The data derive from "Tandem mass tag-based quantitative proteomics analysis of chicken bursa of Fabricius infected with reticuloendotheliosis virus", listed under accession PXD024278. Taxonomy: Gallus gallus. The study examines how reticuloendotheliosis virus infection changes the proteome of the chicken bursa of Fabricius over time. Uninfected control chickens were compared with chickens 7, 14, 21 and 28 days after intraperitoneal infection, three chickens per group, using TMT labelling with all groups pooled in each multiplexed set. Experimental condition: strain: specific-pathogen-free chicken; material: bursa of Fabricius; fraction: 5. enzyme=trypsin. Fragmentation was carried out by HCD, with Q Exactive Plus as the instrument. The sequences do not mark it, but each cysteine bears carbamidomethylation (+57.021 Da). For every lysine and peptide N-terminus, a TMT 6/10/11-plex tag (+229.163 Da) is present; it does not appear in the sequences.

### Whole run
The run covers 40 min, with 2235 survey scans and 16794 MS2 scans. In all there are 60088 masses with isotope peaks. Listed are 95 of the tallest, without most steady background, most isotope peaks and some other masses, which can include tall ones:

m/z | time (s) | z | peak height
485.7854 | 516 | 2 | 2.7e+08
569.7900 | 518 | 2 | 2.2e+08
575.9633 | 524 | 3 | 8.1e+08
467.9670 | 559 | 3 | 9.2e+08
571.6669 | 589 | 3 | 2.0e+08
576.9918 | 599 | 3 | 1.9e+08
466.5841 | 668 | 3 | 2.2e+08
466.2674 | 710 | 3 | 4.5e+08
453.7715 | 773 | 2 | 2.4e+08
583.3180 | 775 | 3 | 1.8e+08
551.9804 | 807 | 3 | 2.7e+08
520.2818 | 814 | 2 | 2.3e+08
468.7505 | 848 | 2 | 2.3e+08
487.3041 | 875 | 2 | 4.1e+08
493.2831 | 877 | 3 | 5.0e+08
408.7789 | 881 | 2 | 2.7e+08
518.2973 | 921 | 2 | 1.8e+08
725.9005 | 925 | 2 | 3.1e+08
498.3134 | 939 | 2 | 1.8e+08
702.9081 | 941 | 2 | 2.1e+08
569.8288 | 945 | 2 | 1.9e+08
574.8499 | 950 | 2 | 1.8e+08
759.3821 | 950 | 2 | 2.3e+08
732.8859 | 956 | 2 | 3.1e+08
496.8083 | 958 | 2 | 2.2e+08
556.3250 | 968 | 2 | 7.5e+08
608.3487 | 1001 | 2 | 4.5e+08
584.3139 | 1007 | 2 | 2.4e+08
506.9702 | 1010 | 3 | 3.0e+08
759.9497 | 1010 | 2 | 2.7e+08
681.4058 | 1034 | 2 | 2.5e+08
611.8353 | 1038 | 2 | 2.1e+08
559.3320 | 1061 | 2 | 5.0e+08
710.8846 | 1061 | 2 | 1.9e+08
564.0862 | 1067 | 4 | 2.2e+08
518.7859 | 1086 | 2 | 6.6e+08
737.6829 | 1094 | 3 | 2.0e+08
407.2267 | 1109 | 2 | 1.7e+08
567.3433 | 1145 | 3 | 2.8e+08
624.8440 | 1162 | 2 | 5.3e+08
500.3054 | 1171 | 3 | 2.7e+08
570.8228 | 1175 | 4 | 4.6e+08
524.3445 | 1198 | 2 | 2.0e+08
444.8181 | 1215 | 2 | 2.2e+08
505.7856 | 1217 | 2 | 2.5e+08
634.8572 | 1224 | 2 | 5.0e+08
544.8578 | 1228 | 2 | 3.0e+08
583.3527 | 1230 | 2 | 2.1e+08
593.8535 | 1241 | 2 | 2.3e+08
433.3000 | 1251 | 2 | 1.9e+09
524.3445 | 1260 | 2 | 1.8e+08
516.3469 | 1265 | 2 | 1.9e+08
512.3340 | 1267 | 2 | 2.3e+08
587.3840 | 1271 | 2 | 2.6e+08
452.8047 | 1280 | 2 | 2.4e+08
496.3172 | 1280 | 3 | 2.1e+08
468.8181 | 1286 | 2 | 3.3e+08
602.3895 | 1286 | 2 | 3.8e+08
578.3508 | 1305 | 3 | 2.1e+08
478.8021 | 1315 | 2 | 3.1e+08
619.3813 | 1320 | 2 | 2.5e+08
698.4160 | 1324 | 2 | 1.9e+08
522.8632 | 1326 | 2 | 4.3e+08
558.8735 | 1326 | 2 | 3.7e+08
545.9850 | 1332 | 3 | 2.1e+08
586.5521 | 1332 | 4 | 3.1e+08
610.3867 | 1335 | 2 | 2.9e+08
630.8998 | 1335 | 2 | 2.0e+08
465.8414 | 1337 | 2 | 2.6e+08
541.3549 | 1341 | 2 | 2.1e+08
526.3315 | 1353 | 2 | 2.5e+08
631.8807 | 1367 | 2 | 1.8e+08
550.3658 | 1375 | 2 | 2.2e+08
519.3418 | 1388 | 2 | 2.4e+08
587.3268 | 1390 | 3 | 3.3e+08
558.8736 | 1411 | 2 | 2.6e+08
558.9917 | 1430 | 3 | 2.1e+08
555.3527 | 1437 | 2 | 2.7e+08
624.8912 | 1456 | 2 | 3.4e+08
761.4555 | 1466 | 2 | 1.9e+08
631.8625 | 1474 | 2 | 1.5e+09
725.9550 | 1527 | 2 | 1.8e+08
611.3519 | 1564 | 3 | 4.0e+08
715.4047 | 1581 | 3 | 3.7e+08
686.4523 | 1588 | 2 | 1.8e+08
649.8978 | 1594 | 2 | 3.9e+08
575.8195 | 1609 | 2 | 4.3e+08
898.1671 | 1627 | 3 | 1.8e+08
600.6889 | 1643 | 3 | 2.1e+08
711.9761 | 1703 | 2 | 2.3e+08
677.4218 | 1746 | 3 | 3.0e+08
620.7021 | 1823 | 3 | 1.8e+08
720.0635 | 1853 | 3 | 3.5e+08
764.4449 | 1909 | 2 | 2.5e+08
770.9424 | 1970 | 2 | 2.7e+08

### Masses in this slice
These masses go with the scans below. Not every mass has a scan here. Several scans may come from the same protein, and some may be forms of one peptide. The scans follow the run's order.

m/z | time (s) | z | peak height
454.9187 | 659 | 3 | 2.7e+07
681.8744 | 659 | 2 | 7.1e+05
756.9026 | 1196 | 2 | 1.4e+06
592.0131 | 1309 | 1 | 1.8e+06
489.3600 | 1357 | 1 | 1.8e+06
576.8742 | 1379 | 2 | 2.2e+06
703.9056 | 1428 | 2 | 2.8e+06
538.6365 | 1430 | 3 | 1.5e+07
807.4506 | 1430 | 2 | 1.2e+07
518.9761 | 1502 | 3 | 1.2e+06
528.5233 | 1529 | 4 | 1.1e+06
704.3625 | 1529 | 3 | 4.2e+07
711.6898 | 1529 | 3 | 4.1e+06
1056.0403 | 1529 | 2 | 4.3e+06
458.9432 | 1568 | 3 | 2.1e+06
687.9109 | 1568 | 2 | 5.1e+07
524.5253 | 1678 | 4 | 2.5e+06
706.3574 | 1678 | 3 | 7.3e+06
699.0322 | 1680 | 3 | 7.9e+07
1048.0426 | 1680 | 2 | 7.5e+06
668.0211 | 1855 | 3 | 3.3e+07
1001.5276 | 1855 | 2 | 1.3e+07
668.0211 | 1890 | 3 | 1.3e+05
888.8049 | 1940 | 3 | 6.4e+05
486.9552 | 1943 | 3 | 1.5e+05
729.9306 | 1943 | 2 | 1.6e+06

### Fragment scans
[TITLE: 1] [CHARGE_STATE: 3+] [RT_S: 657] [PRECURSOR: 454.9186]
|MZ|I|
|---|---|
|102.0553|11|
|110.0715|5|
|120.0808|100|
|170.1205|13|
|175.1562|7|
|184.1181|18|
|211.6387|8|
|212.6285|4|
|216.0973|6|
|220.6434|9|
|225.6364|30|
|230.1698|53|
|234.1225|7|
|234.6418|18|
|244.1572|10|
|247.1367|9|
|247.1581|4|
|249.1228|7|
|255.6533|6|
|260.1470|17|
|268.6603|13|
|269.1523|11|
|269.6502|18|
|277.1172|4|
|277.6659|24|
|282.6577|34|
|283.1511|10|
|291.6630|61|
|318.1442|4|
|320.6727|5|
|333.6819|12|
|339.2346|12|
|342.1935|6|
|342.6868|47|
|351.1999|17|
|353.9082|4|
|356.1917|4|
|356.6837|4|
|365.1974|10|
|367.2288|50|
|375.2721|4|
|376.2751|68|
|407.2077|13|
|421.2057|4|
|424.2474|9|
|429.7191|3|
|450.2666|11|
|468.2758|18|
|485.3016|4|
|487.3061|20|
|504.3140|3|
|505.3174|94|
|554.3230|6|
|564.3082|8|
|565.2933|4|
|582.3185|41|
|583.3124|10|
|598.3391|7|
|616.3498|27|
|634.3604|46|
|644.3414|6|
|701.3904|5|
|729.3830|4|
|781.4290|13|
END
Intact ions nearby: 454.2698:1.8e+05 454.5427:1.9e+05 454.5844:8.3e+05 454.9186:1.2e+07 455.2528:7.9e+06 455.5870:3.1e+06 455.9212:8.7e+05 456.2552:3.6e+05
Shortlist:
  HTNFEEK 99%
From: Cadherin-17 (CDH17, A0A8V0YEJ3)
Peak labels: 120.0808 = immonium F, 505.3174 = y2, 376.2751 = y1, 291.6630 = b3^2, 230.1698 = tag ion, 367.2288 = b1, 634.3604 = y3, 582.3185 = b3, 282.6577 = b3-H2O^2, 225.6364 = b2-H2O^2, 616.3498 = y3-H2O, 487.3061 = y2-H2O, 184.1181 = b1^2, 468.2758 = b2, 234.6418 = b2^2, 781.4290 = y4, 339.2346 = a1, 102.0553 = immonium E, 450.2666 = b2-H2O, 365.1974 = b4^2, 244.1572 = y2-H2O^2, 283.1511 = b3-NH3^2, 564.3082 = b3-H2O, 249.1228 = int FE-CO, 216.0973 = int TN, 554.3230 = a3, 701.3904 = a4, 110.0715 = immonium H, 565.2933 = b3-NH3, 729.3830 = b4, 421.2057 = b5-NH3^2, 277.1172 = int FE, 356.1917 = b4-H2O^2, 356.6837 = b4-NH3^2, 429.7191 = b5^2

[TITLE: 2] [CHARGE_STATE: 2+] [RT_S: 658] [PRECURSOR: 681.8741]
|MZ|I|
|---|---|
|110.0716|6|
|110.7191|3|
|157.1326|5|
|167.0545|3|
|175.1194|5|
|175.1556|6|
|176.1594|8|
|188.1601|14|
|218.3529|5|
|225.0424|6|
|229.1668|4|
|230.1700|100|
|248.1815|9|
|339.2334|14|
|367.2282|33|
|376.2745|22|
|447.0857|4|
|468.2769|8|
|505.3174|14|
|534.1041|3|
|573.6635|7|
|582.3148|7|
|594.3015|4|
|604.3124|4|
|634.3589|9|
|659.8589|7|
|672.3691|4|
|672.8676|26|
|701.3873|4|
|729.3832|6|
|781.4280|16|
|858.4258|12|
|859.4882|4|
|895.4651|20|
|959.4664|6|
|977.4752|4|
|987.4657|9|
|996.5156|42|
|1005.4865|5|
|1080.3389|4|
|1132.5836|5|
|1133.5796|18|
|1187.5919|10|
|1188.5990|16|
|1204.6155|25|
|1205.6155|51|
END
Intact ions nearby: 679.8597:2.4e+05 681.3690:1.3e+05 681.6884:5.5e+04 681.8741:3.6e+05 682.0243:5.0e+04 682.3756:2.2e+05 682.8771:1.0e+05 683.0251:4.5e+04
The same neutral mass as scan 1, at another charge and at about the same time. Shared peaks include that scan's b1, b2, b3, b4, y1, y2, y3 and y4.
Shortlist:
  HTNFEEK 99%
From: Cadherin-17 (CDH17, A0A8V0YEJ3)
Peak labels: 230.1700 = tag ion, 996.5156 = y6, 367.2282 = b1, 672.8676 = precursor-H2O^2, 376.2745 = y1, 895.4651 = y5, 781.4280 = y4, 339.2334 = a1, 505.3174 = y2, 858.4258 = b5, 987.4657 = b6, 634.3589 = y3, 468.2769 = b2, 582.3148 = b3, 729.3832 = b4, 110.0716 = immonium H, 701.3873 = a4

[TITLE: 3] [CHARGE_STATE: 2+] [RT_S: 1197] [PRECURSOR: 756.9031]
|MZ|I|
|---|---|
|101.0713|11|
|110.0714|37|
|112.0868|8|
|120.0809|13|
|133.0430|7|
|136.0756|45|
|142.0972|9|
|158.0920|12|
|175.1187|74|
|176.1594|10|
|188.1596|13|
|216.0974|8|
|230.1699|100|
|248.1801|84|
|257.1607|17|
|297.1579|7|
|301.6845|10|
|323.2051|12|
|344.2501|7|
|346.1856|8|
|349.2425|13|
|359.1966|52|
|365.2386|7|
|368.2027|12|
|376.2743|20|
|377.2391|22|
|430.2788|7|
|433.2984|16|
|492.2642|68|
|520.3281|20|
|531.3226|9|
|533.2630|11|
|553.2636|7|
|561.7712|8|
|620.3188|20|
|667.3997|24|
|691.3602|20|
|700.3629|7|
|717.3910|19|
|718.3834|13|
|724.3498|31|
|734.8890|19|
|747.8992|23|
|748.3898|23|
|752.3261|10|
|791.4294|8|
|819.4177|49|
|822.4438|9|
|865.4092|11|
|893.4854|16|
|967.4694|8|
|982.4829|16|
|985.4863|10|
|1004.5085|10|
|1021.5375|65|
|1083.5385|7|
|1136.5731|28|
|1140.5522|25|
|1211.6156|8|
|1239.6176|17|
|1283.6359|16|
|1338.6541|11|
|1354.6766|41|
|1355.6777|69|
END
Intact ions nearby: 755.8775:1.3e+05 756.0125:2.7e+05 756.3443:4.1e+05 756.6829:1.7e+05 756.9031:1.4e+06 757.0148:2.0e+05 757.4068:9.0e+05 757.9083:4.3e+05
Shortlist:
  FDQAQYTGVVR 99%
From: Cadherin-17 (CDH17, A0A8V0YEJ3)
Peak labels: 230.1699 = tag ion, 175.1187 = y1, 492.2642 = b2, 1021.5375 = y9, 819.4177 = b5, 136.0756 = immonium Y, 1136.5731 = y10, 1140.5522 = b8, 747.8992 = precursor-H2O^2, 748.3898 = precursor-NH3^2, 377.2391 = b1, 691.3602 = b4, 620.3188 = b3, 257.1607 = y2-NH3, 1239.6176 = b9, 982.4829 = b6, 893.4854 = y8, 349.2425 = a1, 120.0809 = immonium F, 158.0920 = y1-NH3, 101.0713 = immonium Q, 1004.5085 = y9-NH3, 531.3226 = y5, 822.4438 = y7, 112.0868 = immonium R-NH3, 1083.5385 = b7, 430.2788 = y4

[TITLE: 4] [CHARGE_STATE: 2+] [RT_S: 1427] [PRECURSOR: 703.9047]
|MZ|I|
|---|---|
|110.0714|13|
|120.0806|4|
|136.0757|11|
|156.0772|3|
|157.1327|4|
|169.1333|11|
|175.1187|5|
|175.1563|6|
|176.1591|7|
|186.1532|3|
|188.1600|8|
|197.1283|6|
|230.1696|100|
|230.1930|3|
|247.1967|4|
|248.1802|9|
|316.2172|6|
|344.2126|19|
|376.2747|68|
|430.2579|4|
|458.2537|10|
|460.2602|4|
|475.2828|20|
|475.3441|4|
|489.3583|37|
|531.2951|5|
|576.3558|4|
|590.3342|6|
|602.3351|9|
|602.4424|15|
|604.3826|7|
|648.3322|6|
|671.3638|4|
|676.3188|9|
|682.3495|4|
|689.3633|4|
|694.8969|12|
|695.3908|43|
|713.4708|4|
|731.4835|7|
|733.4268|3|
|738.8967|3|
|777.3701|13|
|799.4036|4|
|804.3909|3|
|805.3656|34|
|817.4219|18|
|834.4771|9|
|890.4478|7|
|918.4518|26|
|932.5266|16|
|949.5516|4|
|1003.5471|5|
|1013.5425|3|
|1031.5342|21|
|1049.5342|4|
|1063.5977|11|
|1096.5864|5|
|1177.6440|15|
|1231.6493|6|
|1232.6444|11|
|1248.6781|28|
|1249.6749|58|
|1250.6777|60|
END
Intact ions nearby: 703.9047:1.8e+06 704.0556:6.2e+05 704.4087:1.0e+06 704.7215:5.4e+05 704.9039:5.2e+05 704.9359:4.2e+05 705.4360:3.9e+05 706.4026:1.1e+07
Shortlist:
  NNW(diox)EILK 90%
From: Cadherin-17 (CDH17, A0A8V0YEJ3)
Peak labels: 230.1696 = tag ion, 376.2747 = y1, 695.3908 = precursor-NH3^2, 489.3583 = y2, 805.3656 = b4, 918.4518 = b5, 1031.5342 = b6, 475.2828 = y5^2, 344.2126 = b1, 932.5266 = y5-NH3, 602.4424 = y3, 777.3701 = a4, 694.8969 = precursor-H2O^2, 1063.5977 = y6, 458.2537 = b2, 676.3188 = b3, 731.4835 = y4, 316.2172 = a1, 648.3322 = a3, 949.5516 = y5, 430.2579 = a2, 713.4708 = y4-H2O

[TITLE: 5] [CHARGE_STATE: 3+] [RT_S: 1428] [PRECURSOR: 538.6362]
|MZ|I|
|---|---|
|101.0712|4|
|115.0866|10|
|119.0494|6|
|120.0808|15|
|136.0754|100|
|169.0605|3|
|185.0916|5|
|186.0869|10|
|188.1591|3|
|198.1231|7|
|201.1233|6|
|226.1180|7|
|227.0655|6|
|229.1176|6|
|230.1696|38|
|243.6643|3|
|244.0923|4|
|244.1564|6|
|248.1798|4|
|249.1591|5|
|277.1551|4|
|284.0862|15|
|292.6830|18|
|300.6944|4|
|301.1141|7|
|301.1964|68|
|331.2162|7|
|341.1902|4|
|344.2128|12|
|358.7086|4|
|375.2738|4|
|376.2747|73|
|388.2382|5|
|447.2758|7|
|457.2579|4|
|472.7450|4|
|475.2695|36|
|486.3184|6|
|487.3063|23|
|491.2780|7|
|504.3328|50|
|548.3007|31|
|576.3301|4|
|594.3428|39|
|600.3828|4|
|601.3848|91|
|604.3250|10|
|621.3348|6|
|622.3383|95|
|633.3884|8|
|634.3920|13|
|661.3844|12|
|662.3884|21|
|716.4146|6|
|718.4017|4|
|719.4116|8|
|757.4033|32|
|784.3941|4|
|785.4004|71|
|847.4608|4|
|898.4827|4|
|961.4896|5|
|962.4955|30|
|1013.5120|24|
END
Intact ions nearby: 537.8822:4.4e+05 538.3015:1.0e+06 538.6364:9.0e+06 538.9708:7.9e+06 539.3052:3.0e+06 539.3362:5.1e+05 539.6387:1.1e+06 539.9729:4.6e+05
Shortlist:
  TGSFYLDPQK 99%
From: Cadherin-17 (CDH17, A0A8V0YEJ3)
Peak labels: 136.0754 = immonium Y, 622.3383 = b4, 601.3848 = y3, 376.2747 = y1, 785.4004 = b5, 301.1964 = y3^2, 504.3328 = y2, 594.3428 = a4, 230.1696 = tag ion, 475.2695 = b3, 757.4033 = a5, 1013.5120 = b7, 487.3063 = y2-NH3, 292.6830 = y3-NH3^2, 120.0808 = immonium F, 604.3250 = b4-H2O, 226.1180 = int PQ, 331.2162 = b1, 447.2758 = a3, 198.1231 = int PQ-CO, 716.4146 = y4, 229.1176 = int LD, 201.1233 = int LD-CO, 486.3184 = y2-H2O, 244.1564 = y2-NH3^2, 388.2382 = b2, 249.1591 = int YL-CO, 277.1551 = int YL, 101.0712 = immonium Q, 358.7086 = y4^2, 898.4827 = b6, 457.2579 = b3-H2O

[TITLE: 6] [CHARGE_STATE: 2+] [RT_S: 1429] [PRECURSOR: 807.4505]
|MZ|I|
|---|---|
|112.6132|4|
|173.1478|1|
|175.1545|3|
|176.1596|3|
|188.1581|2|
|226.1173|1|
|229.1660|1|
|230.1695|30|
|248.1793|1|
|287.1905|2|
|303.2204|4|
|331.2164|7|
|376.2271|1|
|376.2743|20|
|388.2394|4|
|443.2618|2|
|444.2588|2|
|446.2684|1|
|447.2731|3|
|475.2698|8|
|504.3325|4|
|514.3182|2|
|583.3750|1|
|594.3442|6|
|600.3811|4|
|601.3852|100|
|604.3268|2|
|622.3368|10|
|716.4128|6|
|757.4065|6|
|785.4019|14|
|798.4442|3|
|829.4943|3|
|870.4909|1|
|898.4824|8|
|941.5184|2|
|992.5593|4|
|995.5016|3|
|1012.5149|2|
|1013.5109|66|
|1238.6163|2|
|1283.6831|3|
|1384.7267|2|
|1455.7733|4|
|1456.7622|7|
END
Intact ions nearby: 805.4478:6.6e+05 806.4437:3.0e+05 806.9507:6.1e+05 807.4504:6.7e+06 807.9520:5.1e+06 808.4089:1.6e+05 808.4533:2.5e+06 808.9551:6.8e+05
Same neutral mass as scan 5, in a different charge state and at about the same time. Recurring here: scan 5's b4, b5, b6, b7, y1, y2, y3 and y4.
Shortlist:
  TGSFYLDPQK 99%
From: Cadherin-17 (CDH17, A0A8V0YEJ3)
Peak labels: 601.3852 = y3, 1013.5109 = b7, 230.1695 = tag ion, 376.2743 = y1, 785.4019 = b5, 622.3368 = b4, 898.4824 = b6, 475.2698 = b3, 331.2164 = b1, 716.4128 = y4, 757.4065 = a5, 594.3442 = a4, 992.5593 = y6, 388.2394 = b2, 504.3325 = y2, 303.2204 = a1, 798.4442 = precursor-H2O^2, 829.4943 = y5, 447.2731 = a3, 995.5016 = b7-H2O, 1283.6831 = y9, 1238.6163 = b9, 604.3268 = b4-H2O, 870.4909 = a6, 583.3750 = y3-H2O, 226.1173 = int PQ

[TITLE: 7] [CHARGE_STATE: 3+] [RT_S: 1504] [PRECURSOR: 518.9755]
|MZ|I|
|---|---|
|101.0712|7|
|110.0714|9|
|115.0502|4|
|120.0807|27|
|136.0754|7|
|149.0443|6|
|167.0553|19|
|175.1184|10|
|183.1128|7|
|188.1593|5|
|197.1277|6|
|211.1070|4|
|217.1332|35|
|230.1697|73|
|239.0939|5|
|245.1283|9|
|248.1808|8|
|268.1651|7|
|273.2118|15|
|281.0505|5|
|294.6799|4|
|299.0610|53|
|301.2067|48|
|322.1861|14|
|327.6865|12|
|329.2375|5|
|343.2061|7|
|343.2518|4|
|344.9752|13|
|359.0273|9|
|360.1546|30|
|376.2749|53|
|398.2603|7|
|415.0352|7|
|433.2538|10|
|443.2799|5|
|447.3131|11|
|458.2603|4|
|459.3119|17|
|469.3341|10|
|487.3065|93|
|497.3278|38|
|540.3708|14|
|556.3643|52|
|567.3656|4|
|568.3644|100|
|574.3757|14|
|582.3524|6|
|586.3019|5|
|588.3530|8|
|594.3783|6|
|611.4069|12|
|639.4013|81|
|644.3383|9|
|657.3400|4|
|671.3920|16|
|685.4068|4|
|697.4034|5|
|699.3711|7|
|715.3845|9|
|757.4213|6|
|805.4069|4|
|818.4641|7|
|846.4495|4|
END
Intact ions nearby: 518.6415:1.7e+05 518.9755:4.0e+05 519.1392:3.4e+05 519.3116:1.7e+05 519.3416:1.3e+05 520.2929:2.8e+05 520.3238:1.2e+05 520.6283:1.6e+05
Shortlist:
  VGEELLPPDK 40%
  another sequence or form 60%
From: DNA polymerase epsilon catalytic subunit (POLE, A0A8V0ZUF2), if the peptide is right
Peak labels: 487.3065 = a3, 230.1697 = tag ion, 376.2749 = y1, 644.3383 = b4, 588.3530 = y3, 343.2061 = y4^2, 757.4213 = b5, 329.2375 = b1, 294.6799 = y3^2, 685.4068 = y4

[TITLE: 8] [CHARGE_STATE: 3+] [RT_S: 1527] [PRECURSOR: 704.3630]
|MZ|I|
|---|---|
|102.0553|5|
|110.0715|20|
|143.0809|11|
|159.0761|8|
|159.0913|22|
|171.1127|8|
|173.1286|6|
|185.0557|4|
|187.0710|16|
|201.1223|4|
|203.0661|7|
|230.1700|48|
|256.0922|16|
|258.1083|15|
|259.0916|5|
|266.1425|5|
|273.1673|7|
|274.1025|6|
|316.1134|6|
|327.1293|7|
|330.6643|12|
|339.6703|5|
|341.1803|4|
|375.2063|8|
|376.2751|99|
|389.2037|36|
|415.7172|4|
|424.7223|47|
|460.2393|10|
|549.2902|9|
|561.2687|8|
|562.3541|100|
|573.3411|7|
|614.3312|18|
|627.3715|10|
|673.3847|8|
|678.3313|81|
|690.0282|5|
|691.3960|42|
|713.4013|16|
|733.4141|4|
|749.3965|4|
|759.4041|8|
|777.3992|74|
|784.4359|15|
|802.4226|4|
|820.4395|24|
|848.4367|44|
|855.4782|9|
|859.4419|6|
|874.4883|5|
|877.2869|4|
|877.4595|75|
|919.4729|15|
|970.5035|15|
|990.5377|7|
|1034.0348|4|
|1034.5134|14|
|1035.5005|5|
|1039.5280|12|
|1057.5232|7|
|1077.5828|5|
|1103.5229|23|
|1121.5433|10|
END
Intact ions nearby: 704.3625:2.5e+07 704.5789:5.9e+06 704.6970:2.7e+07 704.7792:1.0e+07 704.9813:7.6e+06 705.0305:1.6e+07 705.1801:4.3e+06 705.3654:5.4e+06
Shortlist:
  M(ox)ATEVAADSLGEEWK 99%
From: Small ribosomal subunit protein eS6 (RPS6, P47838)
Peak labels: 562.3541 = y2, 376.2751 = y1, 678.3313 = b4, 877.4595 = y5, 777.3992 = b5, 230.1700 = tag ion, 848.4367 = b6, 691.3960 = y3, 820.4395 = y4, 1103.5229 = b9-H2O, 159.0913 = immonium W, 614.3312 = b4-CH4SO, 713.4013 = b5-CH4SO, 187.0710 = int AD, 256.0922 = int ADS-H2O, 784.4359 = b6-CH4SO, 258.1083 = int AAD, 919.4729 = b7, 970.5035 = b8-CH4SO, 143.0809 = int AA, 855.4782 = b7-CH4SO, 549.2902 = b3, 159.0761 = int AD-CO, 171.1127 = int VA, 673.3847 = y3-H2O, 273.1673 = y2-NH3^2, 203.0661 = int DS, 990.5377 = y6, 859.4419 = y5-H2O, 274.1025 = int ADS, 173.1286 = int SL-CO, 316.1134 = int GEE, 102.0553 = immonium E, 1077.5828 = y7, 259.0916 = int EE, 185.0557 = int DS-H2O, 201.1223 = int SL, 802.4226 = y4-H2O

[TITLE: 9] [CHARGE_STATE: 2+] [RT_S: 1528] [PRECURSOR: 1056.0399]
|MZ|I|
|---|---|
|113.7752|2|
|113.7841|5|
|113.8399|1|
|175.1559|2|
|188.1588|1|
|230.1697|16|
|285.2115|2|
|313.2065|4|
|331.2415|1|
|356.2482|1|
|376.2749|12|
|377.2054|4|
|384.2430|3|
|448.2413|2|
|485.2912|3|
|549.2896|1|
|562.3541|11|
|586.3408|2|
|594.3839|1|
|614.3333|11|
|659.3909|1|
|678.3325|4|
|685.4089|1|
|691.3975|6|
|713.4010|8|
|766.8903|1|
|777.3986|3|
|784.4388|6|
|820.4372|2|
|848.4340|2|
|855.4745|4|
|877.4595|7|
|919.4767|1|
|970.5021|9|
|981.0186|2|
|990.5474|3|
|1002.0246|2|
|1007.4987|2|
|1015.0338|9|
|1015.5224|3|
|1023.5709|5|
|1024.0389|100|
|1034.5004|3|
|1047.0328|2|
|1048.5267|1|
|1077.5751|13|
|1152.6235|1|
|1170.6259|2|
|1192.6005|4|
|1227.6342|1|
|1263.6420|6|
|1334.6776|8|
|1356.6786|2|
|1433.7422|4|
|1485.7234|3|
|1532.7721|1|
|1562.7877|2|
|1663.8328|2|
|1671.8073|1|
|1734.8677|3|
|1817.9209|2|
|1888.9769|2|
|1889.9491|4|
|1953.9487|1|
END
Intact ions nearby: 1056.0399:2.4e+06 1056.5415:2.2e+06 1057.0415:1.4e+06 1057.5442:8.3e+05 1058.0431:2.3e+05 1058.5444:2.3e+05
Same neutral mass as scan 8, in a different charge state and at about the same time. Recurring here: scan 8's b7, y1, y2, y3, y4, y5, y6 and y7.
Shortlist:
  M(ox)ATEVAADSLGEEWK 99%
From: Small ribosomal subunit protein eS6 (RPS6, P47838)
Peak labels: 1024.0389 = precursor-CH4SO^2, 230.1697 = tag ion, 1077.5751 = y7, 376.2749 = y1, 614.3333 = b4-CH4SO, 562.3541 = y2, 970.5021 = b8-CH4SO, 713.4010 = b5-CH4SO, 1334.6776 = y10, 877.4595 = y5, 784.4388 = b6-CH4SO, 1263.6420 = y9, 691.3975 = y3, 1192.6005 = y8, 678.3325 = b4, 1433.7422 = y11, 377.2054 = b1, 855.4745 = b7-CH4SO, 485.2912 = b3-CH4SO, 384.2430 = b2-CH4SO, 990.5474 = y6, 1485.7234 = b13-CH4SO, 1734.8677 = y14, 777.3986 = b5, 1034.5004 = b8, 1356.6786 = b12-CH4SO, 1562.7877 = y12, 848.4340 = b6, 1663.8328 = y13, 448.2413 = b2, 820.4372 = y4, 1047.0328 = precursor-H2O^2, 549.2896 = b3, 919.4767 = b7, 1671.8073 = b14-CH4SO, 1227.6342 = b11-CH4SO

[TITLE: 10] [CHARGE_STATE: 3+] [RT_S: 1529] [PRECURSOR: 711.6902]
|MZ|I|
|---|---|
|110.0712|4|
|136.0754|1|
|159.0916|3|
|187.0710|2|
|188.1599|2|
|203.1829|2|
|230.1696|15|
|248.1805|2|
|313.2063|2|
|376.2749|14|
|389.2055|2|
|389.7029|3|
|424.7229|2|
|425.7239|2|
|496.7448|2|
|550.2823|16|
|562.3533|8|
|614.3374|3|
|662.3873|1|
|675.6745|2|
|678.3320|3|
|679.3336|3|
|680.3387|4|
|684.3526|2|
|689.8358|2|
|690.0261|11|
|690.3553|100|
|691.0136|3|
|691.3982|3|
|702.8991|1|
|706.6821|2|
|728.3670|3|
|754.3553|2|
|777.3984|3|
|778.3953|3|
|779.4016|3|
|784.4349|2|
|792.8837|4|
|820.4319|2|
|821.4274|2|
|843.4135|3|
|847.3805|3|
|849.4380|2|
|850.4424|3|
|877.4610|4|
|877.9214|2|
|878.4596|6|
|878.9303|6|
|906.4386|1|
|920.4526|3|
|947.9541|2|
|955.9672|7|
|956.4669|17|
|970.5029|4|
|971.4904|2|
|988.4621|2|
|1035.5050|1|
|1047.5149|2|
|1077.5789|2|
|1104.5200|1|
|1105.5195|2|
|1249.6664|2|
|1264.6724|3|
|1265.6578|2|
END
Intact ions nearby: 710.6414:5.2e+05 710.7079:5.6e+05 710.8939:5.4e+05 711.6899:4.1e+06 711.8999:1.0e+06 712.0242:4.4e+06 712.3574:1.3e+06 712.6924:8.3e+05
Compared with scan 8, the neutral mass is about 21.98 Da heavier. Shared peaks include scan 8's b4, b5, y1, y2, y3, y4, y5 and y7.
Shortlist:
  M(ox)ATEVAADSLGEEWK with a sodium ion in place of a proton (+21.982 Da) (unlocalised) 90%
From: Small ribosomal subunit protein eS6 (RPS6, P47838)
Peak labels: 690.3553 = precursor-CH4SO^3, 230.1696 = tag ion, 376.2749 = y1, 562.3533 = y2, 878.9303 = y14^2, 877.4610 = y5, 792.8837 = y12^2, 614.3374 = b4-CH4SO, 691.3982 = y3, 678.3320 = b4, 777.3984 = b5, 843.4135 = y13^2, 159.0916 = immonium W, 728.3670 = y11^2, 1077.5789 = y7, 784.4349 = b6-CH4SO, 820.4319 = y4

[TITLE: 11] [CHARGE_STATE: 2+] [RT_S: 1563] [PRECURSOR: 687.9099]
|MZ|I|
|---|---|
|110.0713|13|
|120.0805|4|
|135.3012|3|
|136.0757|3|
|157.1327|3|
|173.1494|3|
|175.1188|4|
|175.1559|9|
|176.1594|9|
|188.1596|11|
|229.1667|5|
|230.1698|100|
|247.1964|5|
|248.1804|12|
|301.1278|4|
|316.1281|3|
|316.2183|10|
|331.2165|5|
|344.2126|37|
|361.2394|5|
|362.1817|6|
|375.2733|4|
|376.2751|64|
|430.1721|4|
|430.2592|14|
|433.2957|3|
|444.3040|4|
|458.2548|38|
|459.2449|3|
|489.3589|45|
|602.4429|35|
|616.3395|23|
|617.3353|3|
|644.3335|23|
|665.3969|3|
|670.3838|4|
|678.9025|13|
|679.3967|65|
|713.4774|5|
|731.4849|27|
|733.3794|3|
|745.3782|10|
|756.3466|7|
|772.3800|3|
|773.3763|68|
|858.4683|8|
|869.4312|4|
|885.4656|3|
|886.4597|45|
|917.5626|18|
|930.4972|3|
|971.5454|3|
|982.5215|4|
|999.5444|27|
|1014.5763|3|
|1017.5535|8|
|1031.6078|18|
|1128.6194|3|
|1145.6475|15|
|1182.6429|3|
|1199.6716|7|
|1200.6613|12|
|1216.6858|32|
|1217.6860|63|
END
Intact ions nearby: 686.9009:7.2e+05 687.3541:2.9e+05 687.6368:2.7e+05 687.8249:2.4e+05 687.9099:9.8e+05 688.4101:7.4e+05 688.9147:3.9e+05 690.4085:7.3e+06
Against scan 4, this peptide measures about 31.99 Da lighter. Shared peaks include that scan's b1, b2, y1, y2, y3 and y4. Shifted by that mass: scan 4's b3 to 644.3335, b4 to 773.3763, b5 to 886.4597, b6 to 999.5444, y5 to 917.5626.
Shortlist:
  NNWEILK 99%
From: Cadherin-17 (CDH17, A0A8V0YEJ3)
Peak labels: 230.1698 = tag ion, 773.3763 = b4, 679.3967 = precursor-NH3^2, 376.2751 = y1, 886.4597 = b5, 489.3589 = y2, 458.2548 = b2, 344.2126 = b1, 602.4429 = y3, 731.4849 = y4, 999.5444 = b6, 616.3395 = a3, 644.3335 = b3, 917.5626 = y5, 1031.6078 = y6, 430.2592 = a2, 678.9025 = precursor-H2O^2, 316.2183 = a1, 745.3782 = a4, 858.4683 = a5, 756.3466 = b4-NH3, 713.4774 = y4-H2O, 430.1721 = int NWE, 869.4312 = b5-NH3, 301.1278 = int NW, 982.5215 = b6-NH3, 1014.5763 = y6-NH3, 971.5454 = a6, 316.1281 = int WE

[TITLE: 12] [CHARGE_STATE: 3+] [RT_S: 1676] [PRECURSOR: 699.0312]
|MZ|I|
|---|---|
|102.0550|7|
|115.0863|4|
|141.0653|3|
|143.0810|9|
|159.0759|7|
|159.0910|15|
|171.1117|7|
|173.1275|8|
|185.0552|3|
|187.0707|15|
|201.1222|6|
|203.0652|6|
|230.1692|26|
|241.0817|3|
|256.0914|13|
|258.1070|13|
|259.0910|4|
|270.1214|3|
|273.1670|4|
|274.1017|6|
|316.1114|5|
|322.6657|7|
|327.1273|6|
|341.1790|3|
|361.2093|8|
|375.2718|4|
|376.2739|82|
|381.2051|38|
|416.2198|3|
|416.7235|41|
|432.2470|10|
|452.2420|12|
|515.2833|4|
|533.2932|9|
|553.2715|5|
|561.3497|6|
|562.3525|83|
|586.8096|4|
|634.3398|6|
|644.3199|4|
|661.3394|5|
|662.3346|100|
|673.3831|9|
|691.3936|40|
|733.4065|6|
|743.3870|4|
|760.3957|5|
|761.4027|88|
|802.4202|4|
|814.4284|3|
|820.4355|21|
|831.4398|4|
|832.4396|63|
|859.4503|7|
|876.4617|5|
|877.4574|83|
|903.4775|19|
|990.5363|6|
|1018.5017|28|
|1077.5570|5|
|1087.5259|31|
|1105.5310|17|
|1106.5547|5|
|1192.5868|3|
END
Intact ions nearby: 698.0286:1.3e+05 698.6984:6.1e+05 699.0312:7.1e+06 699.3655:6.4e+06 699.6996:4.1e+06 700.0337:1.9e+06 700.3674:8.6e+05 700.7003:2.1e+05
Against scan 9, this peptide measures about 15.99 Da lighter. Recurring here: scan 9's y1, y2, y3, y4, y5 and y6. Moved by the same mass: scan 9's b1 to 361.2093, b2 to 432.2470, b3 to 533.2932, b4 to 662.3346, b5 to 761.4027.
Shortlist:
  MATEVAADSLGEEWK 99%
From: Small ribosomal subunit protein eS6 (RPS6, P47838)
Peak labels: 662.3346 = b4, 761.4027 = b5, 562.3525 = y2, 877.4574 = y5, 376.2739 = y1, 832.4396 = b6, 691.3936 = y3, 1087.5259 = b9-H2O, 1018.5017 = b8, 230.1692 = tag ion, 820.4355 = y4, 903.4775 = b7, 1105.5310 = b9, 187.0707 = int AD, 159.0910 = immonium W, 256.0914 = int ADS-H2O, 258.1070 = int AAD, 432.2470 = b2, 143.0810 = int AA, 673.3831 = y3-H2O, 533.2932 = b3, 173.1275 = int SL-CO, 361.2093 = b1, 102.0550 = immonium E, 171.1117 = int VA, 859.4503 = y5-H2O, 159.0759 = int AD-CO, 733.4065 = a5, 990.5363 = y6, 203.0652 = int DS, 634.3398 = a4, 274.1017 = int ADS, 201.1222 = int SL, 316.1114 = int GEE, 115.0863 = int AA-CO, 743.3870 = b5-H2O, 273.1670 = y2-NH3^2, 802.4202 = y4-H2O, 515.2833 = b3-H2O, 644.3199 = b4-H2O, 259.0910 = int EE, 241.0817 = int EE-H2O, 814.4284 = b6-H2O, 185.0552 = int DS-H2O

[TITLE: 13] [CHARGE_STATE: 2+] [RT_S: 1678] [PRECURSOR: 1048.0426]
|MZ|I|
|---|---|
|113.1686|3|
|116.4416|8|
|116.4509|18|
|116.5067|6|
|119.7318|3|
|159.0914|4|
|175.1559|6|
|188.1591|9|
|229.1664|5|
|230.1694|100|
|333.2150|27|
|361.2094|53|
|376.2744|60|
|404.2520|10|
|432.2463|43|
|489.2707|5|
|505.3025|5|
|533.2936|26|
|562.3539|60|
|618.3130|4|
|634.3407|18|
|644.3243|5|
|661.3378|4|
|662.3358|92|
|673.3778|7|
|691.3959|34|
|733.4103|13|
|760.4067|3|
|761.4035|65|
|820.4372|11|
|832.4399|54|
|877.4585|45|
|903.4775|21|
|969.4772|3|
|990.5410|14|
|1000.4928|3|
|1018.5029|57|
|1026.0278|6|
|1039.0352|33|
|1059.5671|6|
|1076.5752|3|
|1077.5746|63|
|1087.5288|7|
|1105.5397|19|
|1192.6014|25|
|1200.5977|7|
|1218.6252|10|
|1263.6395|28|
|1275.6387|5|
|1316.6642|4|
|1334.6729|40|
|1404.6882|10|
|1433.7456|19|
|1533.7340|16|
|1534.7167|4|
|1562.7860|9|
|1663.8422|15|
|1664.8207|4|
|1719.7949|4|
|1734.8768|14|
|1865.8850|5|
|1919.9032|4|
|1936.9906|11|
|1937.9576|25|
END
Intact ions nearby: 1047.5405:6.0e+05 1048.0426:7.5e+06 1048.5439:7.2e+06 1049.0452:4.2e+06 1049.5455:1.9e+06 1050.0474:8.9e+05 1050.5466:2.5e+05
The same neutral mass as scan 12, in a different charge state and at about the same time. Shared peaks include scan 12's b8, b9, y1, y2, y3, y4, y5 and y6.
Shortlist:
  MATEVAADSLGEEWK 99%
From: Small ribosomal subunit protein eS6 (RPS6, P47838)
Peak labels: 230.1694 = tag ion, 662.3358 = b4, 761.4035 = b5, 1077.5746 = y7, 562.3539 = y2, 376.2744 = y1, 1018.5029 = b8, 832.4399 = b6, 361.2094 = b1, 877.4585 = y5, 432.2463 = b2, 1334.6729 = y10, 691.3959 = y3, 1039.0352 = precursor-H2O^2, 1263.6395 = y9, 333.2150 = a1, 533.2936 = b3, 1192.6014 = y8, 903.4775 = b7, 1433.7456 = y11, 1105.5397 = b9, 634.3407 = a4, 1533.7340 = b13, 1663.8422 = y13, 1734.8768 = y14, 990.5410 = y6, 733.4103 = a5, 820.4372 = y4, 1404.6882 = b12, 404.2520 = a2, 1218.6252 = b10, 1562.7860 = y12, 1087.5288 = b9-H2O, 1059.5671 = y7-H2O, 1275.6387 = b11, 644.3243 = b4-H2O, 505.3025 = a3, 159.0914 = immonium W, 1719.7949 = b14, 1316.6642 = y10-H2O, 1000.4928 = b8-H2O

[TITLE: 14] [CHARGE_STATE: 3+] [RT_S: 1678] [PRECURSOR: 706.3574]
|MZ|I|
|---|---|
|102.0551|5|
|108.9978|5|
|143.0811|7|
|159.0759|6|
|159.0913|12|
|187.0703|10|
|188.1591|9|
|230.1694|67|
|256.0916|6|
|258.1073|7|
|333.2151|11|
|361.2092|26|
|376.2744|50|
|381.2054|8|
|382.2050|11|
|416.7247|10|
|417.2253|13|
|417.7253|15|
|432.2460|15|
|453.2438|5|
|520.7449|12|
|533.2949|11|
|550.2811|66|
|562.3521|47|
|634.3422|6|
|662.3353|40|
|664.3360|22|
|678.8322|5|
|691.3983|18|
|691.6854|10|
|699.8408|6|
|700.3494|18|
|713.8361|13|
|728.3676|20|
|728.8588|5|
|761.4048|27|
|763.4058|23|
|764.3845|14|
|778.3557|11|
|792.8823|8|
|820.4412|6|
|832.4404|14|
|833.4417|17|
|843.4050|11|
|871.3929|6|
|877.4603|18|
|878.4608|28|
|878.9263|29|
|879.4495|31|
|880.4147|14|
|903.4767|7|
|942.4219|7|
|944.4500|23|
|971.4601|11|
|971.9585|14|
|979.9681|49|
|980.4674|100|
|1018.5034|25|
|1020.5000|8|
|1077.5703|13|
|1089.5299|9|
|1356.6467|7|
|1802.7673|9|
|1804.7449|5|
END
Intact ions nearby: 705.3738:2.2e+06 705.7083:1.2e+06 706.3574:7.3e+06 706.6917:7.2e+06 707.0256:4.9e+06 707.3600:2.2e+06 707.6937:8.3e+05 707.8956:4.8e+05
Relative to scan 10, this peptide measures about 16.00 Da lighter. The peaks in common include scan 10's y3, y4, y5, y7, y11^2, y12^2, y13^2 and y14^2. Shifted by that mass: scan 10's b4 to 662.3353, b5 to 761.4048.
Shortlist:
  MATEVAADSLGEEWK + a sodium ion in place of a proton (+21.982 Da) (site open) 90%
From: Small ribosomal subunit protein eS6 (RPS6, P47838)
Peak labels: 230.1694 = tag ion, 376.2744 = y1, 562.3521 = y2, 662.3353 = b4, 878.9263 = y14^2, 761.4048 = b5, 361.2092 = b1, 728.3676 = y11^2, 877.4603 = y5, 700.3494 = precursor-H2O^3, 691.3983 = y3, 432.2460 = b2, 832.4404 = b6, 1077.5703 = y7, 159.0913 = immonium W, 333.2151 = a1, 533.2949 = b3, 843.4050 = y13^2, 792.8823 = y12^2, 903.4767 = b7, 1356.6467 = y10, 820.4412 = y4, 634.3422 = a4, 102.0551 = immonium E, 678.8322 = y10^2

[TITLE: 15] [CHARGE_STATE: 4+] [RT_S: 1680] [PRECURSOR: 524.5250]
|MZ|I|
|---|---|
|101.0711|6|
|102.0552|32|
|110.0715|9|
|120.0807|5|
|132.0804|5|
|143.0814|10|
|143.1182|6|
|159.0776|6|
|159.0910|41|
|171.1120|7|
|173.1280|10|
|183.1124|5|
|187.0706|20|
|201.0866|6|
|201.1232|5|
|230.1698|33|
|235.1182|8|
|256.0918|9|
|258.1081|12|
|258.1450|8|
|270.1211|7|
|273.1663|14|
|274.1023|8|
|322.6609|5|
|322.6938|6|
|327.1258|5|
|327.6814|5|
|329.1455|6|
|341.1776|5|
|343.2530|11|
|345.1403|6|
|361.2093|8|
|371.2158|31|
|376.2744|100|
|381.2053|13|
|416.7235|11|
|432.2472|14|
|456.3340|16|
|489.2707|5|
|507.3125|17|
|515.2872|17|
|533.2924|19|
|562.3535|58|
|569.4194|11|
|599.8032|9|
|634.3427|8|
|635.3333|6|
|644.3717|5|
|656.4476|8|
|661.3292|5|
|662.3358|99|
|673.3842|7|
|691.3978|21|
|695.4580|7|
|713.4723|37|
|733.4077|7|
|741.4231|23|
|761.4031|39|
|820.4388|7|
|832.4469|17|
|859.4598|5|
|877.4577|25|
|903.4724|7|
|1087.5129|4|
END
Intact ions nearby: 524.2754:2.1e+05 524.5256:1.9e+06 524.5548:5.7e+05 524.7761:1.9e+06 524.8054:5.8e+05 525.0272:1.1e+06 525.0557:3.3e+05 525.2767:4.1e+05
The same neutral mass as scan 13, in a different charge state and at about the same time. Recurring here: scan 13's b5, b6, b7, y1, y2, y3, y4 and y5.
Shortlist:
  MATEVAADSLGEEWK 99%
From: Small ribosomal subunit protein eS6 (RPS6, P47838)
Peak labels: 376.2744 = y1, 662.3358 = b4, 562.3535 = y2, 159.0910 = immonium W, 761.4031 = b5, 230.1698 = tag ion, 102.0552 = immonium E, 877.4577 = y5, 691.3978 = y3, 187.0706 = int AD, 533.2924 = b3, 832.4469 = b6, 515.2872 = b3-H2O, 432.2472 = b2, 273.1663 = y2-NH3^2, 258.1081 = int AAD, 173.1280 = int SL-CO, 143.0814 = int AA, 256.0918 = int ADS-H2O, 274.1023 = int ADS, 361.2093 = b1, 634.3427 = a4, 258.1450 = int SLG, 171.1120 = int VA, 673.3842 = y3-H2O, 903.4724 = b7, 820.4388 = y4, 733.4077 = a5, 345.1403 = int AADS, 143.1182 = int VA-CO, 159.0776 = int AD-CO, 201.1232 = int SL, 183.1124 = int SL-H2O

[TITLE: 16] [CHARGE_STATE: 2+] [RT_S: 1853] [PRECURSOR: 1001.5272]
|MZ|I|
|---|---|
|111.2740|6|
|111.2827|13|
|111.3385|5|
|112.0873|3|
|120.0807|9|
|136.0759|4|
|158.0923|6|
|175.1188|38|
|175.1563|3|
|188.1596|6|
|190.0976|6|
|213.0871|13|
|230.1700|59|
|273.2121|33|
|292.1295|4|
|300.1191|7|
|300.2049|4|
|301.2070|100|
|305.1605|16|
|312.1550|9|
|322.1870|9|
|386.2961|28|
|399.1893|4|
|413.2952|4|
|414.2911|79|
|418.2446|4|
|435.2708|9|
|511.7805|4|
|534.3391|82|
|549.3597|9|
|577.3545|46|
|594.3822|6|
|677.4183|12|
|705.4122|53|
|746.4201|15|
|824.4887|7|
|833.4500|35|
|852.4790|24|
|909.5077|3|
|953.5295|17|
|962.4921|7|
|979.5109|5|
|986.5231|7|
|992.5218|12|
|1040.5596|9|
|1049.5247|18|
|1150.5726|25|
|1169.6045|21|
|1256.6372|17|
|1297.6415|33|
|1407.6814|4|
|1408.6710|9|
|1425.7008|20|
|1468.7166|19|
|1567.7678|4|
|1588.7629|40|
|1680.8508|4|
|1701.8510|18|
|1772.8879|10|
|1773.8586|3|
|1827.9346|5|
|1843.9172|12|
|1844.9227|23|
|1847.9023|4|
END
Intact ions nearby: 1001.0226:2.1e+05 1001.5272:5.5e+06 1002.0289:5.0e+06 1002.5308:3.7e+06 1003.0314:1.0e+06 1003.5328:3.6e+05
Shortlist:
  AIYQFTSESPDVIFR 99%
From: Cadherin-17 (CDH17, A0A8V0YEJ3)
Peak labels: 301.2070 = b1, 534.3391 = y4, 414.2911 = b2, 230.1700 = tag ion, 705.4122 = b4, 577.3545 = b3, 1588.7629 = y13, 175.1188 = y1, 833.4500 = y7, 273.2121 = a1, 1297.6415 = y11, 386.2961 = a2, 1150.5726 = y10, 852.4790 = b5, 1169.6045 = b8, 1425.7008 = y12, 1468.7166 = b11, 1701.8510 = y14, 1049.5247 = y9, 953.5295 = b6, 1256.6372 = b9, 305.1605 = y2-NH3, 746.4201 = y6, 213.0871 = int PD, 677.4183 = a4, 992.5218 = precursor-H2O^2, 120.0807 = immonium F, 322.1870 = y2, 312.1550 = int PDV, 1408.6710 = y12-NH3, 435.2708 = y3, 549.3597 = a3, 1040.5596 = b7, 300.1191 = int SPD, 824.4887 = a5, 962.4921 = y8, 158.0923 = y1-NH3, 1827.9346 = b14, 399.1893 = int SPDV, 292.1295 = int YQ, 1407.6814 = y12-H2O, 136.0759 = immonium Y, 418.2446 = y3-NH3, 112.0873 = immonium R-NH3

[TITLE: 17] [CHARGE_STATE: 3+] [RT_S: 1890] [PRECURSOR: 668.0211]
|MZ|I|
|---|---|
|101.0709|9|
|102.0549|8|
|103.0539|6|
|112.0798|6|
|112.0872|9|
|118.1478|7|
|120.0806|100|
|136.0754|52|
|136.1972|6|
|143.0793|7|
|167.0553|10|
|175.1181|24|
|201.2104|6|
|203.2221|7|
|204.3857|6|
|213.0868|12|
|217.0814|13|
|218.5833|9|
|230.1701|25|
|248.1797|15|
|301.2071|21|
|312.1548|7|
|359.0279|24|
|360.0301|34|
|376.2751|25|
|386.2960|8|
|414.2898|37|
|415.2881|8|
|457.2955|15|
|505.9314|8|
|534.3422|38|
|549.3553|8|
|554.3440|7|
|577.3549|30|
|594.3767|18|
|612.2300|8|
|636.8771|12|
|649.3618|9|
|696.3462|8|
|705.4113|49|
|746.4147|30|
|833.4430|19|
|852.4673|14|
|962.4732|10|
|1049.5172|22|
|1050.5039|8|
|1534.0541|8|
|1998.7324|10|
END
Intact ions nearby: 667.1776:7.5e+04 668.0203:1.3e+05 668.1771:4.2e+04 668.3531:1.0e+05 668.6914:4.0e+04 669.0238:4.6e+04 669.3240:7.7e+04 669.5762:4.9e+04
The same neutral mass as scan 16, at another charge. Shared peaks include scan 16's b3, b4, b5, y1, y4, y6, y7 and y9.
Shortlist:
  AIYQFTSESPDVIFR 99%
From: Cadherin-17 (CDH17, A0A8V0YEJ3)
Peak labels: 120.0806 = immonium F, 136.0754 = immonium Y, 705.4113 = b4, 534.3422 = y4, 414.2898 = b2, 577.3549 = b3, 746.4147 = y6, 230.1701 = tag ion, 175.1181 = y1, 1049.5172 = y9, 301.2071 = b1, 833.4430 = y7, 852.4673 = b5, 217.0814 = int SE, 213.0868 = int PD, 101.0709 = immonium Q, 112.0872 = immonium R-NH3, 649.3618 = y5, 386.2960 = a2, 102.0549 = immonium E, 549.3553 = a3, 312.1548 = int PDV

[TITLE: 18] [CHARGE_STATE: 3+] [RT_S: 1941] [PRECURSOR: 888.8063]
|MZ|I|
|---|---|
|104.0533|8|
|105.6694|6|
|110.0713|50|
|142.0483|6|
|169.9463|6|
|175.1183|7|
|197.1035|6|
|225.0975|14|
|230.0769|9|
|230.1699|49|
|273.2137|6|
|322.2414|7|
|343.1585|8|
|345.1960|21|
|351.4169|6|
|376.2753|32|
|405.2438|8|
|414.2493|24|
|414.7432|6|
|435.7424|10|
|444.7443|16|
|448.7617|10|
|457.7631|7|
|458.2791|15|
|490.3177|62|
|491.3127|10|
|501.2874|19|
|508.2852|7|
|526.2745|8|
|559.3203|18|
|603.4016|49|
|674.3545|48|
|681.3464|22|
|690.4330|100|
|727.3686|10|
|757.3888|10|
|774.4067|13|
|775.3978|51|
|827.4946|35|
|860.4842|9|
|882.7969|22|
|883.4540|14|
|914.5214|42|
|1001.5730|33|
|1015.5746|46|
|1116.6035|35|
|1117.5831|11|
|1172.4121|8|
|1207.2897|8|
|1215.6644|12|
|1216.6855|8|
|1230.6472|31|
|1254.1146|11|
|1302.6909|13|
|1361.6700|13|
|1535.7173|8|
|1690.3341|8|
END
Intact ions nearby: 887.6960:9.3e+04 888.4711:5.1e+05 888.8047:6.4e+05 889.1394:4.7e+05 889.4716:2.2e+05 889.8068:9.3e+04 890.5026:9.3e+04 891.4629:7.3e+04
Shortlist:
  DLTDTLIDNMSSLTSHSINK at M+1 99%
From: SCY1-like protein 2 (SCYL2, A0A8V0YDP7)
Peak labels: 690.4330 = y4, 490.3177 = y2, 775.3978 = b5, 110.0713 = immonium H, 603.4016 = y3, 230.1699 = tag ion, 674.3545 = b4, 1015.5746 = y7, 914.5214 = y6, 1116.6035 = b8, 827.4946 = y5, 1001.5730 = b7, 376.2753 = y1, 1230.6472 = b9, 414.2493 = y5^2, 882.7969 = precursor-NH3^3, 345.1960 = b1, 559.3203 = b3, 458.2791 = b2, 225.0975 = int SH, 774.4067 = y12^2, 1361.6700 = b10, 448.7617 = y6-H2O^2, 757.3888 = b5-H2O, 230.0769 = int DN, 343.1585 = int IDN, 405.2438 = y5-H2O^2, 104.0533 = immonium M, 1535.7173 = b12, 457.7631 = y6^2, 508.2852 = y7^2, 197.1035 = int SH-CO

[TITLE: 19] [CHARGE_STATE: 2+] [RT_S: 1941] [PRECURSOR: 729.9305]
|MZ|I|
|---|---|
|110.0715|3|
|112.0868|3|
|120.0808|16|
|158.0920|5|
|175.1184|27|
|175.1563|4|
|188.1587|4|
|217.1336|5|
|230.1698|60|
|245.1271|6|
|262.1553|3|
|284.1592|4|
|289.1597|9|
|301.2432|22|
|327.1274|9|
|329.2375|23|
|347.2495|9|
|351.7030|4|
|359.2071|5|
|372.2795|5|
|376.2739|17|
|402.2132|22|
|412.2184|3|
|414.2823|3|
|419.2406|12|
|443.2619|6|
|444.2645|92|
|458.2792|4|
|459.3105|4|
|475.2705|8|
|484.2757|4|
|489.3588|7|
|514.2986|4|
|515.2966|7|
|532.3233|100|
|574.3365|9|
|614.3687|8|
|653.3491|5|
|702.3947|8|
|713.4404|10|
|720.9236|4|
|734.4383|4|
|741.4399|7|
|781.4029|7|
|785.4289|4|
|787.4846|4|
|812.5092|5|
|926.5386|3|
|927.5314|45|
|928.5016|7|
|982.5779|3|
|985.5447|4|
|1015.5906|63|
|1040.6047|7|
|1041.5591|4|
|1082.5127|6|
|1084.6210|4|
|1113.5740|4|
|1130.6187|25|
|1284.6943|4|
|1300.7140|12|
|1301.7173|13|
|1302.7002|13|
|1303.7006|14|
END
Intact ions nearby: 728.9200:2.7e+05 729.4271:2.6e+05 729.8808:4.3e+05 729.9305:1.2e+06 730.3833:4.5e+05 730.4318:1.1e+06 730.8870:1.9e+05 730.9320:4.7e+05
Shortlist:
  VN(deam)GIVVDLPFR 99%
From: VWFD domain-containing protein (LOC429249, A0A8V0X6K1)
Peak labels: 532.3233 = y4, 444.2645 = b2, 1015.5906 = y9, 230.1698 = tag ion, 927.5314 = b7, 175.1184 = y1, 1130.6187 = y10, 329.2375 = b1, 402.2132 = y3-NH3, 301.2432 = a1, 120.0808 = immonium F, 419.2406 = y3, 713.4404 = b5, 614.3687 = b4, 515.2966 = y4-NH3, 245.1271 = int PF, 217.1336 = int PF-CO, 158.0920 = y1-NH3, 812.5092 = b6, 720.9236 = precursor-H2O^2, 112.0868 = immonium R-NH3

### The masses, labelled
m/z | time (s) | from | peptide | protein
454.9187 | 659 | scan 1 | HTNFEEK | CDH17
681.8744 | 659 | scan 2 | HTNFEEK | CDH17
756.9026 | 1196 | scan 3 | FDQAQYTGVVR | CDH17
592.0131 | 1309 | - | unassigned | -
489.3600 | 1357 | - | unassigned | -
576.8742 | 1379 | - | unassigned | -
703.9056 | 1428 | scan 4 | NNW(diox)EILK | CDH17
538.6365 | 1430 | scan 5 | TGSFYLDPQK | CDH17
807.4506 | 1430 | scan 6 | TGSFYLDPQK | CDH17
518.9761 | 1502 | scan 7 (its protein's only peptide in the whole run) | VGEELLPPDK (only a guess) | POLE, if the peptide is right (rests on one peptide)
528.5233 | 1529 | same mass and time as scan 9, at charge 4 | M(ox)ATEVAADSLGEEWK | RPS6
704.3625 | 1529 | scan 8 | M(ox)ATEVAADSLGEEWK | RPS6
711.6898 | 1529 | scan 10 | M(ox)ATEVAADSLGEEWK and a sodium ion in place of a proton (+21.982 Da), position not fixed by the fragments | RPS6
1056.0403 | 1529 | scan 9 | M(ox)ATEVAADSLGEEWK | RPS6
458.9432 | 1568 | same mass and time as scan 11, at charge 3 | NNWEILK | CDH17
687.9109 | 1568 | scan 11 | NNWEILK | CDH17
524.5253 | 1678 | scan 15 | MATEVAADSLGEEWK | RPS6
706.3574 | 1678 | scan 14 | MATEVAADSLGEEWK with a sodium ion in place of a proton (+21.982 Da) (unlocalised) | RPS6
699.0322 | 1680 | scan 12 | MATEVAADSLGEEWK | RPS6
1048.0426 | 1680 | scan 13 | MATEVAADSLGEEWK | RPS6
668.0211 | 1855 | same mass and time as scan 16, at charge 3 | AIYQFTSESPDVIFR | CDH17
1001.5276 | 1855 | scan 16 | AIYQFTSESPDVIFR | CDH17
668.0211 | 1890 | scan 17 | AIYQFTSESPDVIFR | CDH17
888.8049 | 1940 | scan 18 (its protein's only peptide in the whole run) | DLTDTLIDNMSSLTSHSINK at M+1 | SCYL2 (rests on one peptide)
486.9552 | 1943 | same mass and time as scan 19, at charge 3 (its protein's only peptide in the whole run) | VN(deam)GIVVDLPFR | VWFD domain-containing protein (A0A8V0X6K1) (rests on one peptide)
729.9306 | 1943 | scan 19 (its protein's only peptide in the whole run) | VN(deam)GIVVDLPFR | VWFD domain-containing protein (A0A8V0X6K1) (rests on one peptide)

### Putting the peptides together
- Scans 1, 2, 3, 4, 5, 6, 11, 16 and 17: 5 peptides of Cadherin-17 (CDH17, A0A8V0YEJ3). These scans cover residues 45-59, 125-135, 193-202, 712-718 and 730-736 of its 835 residues.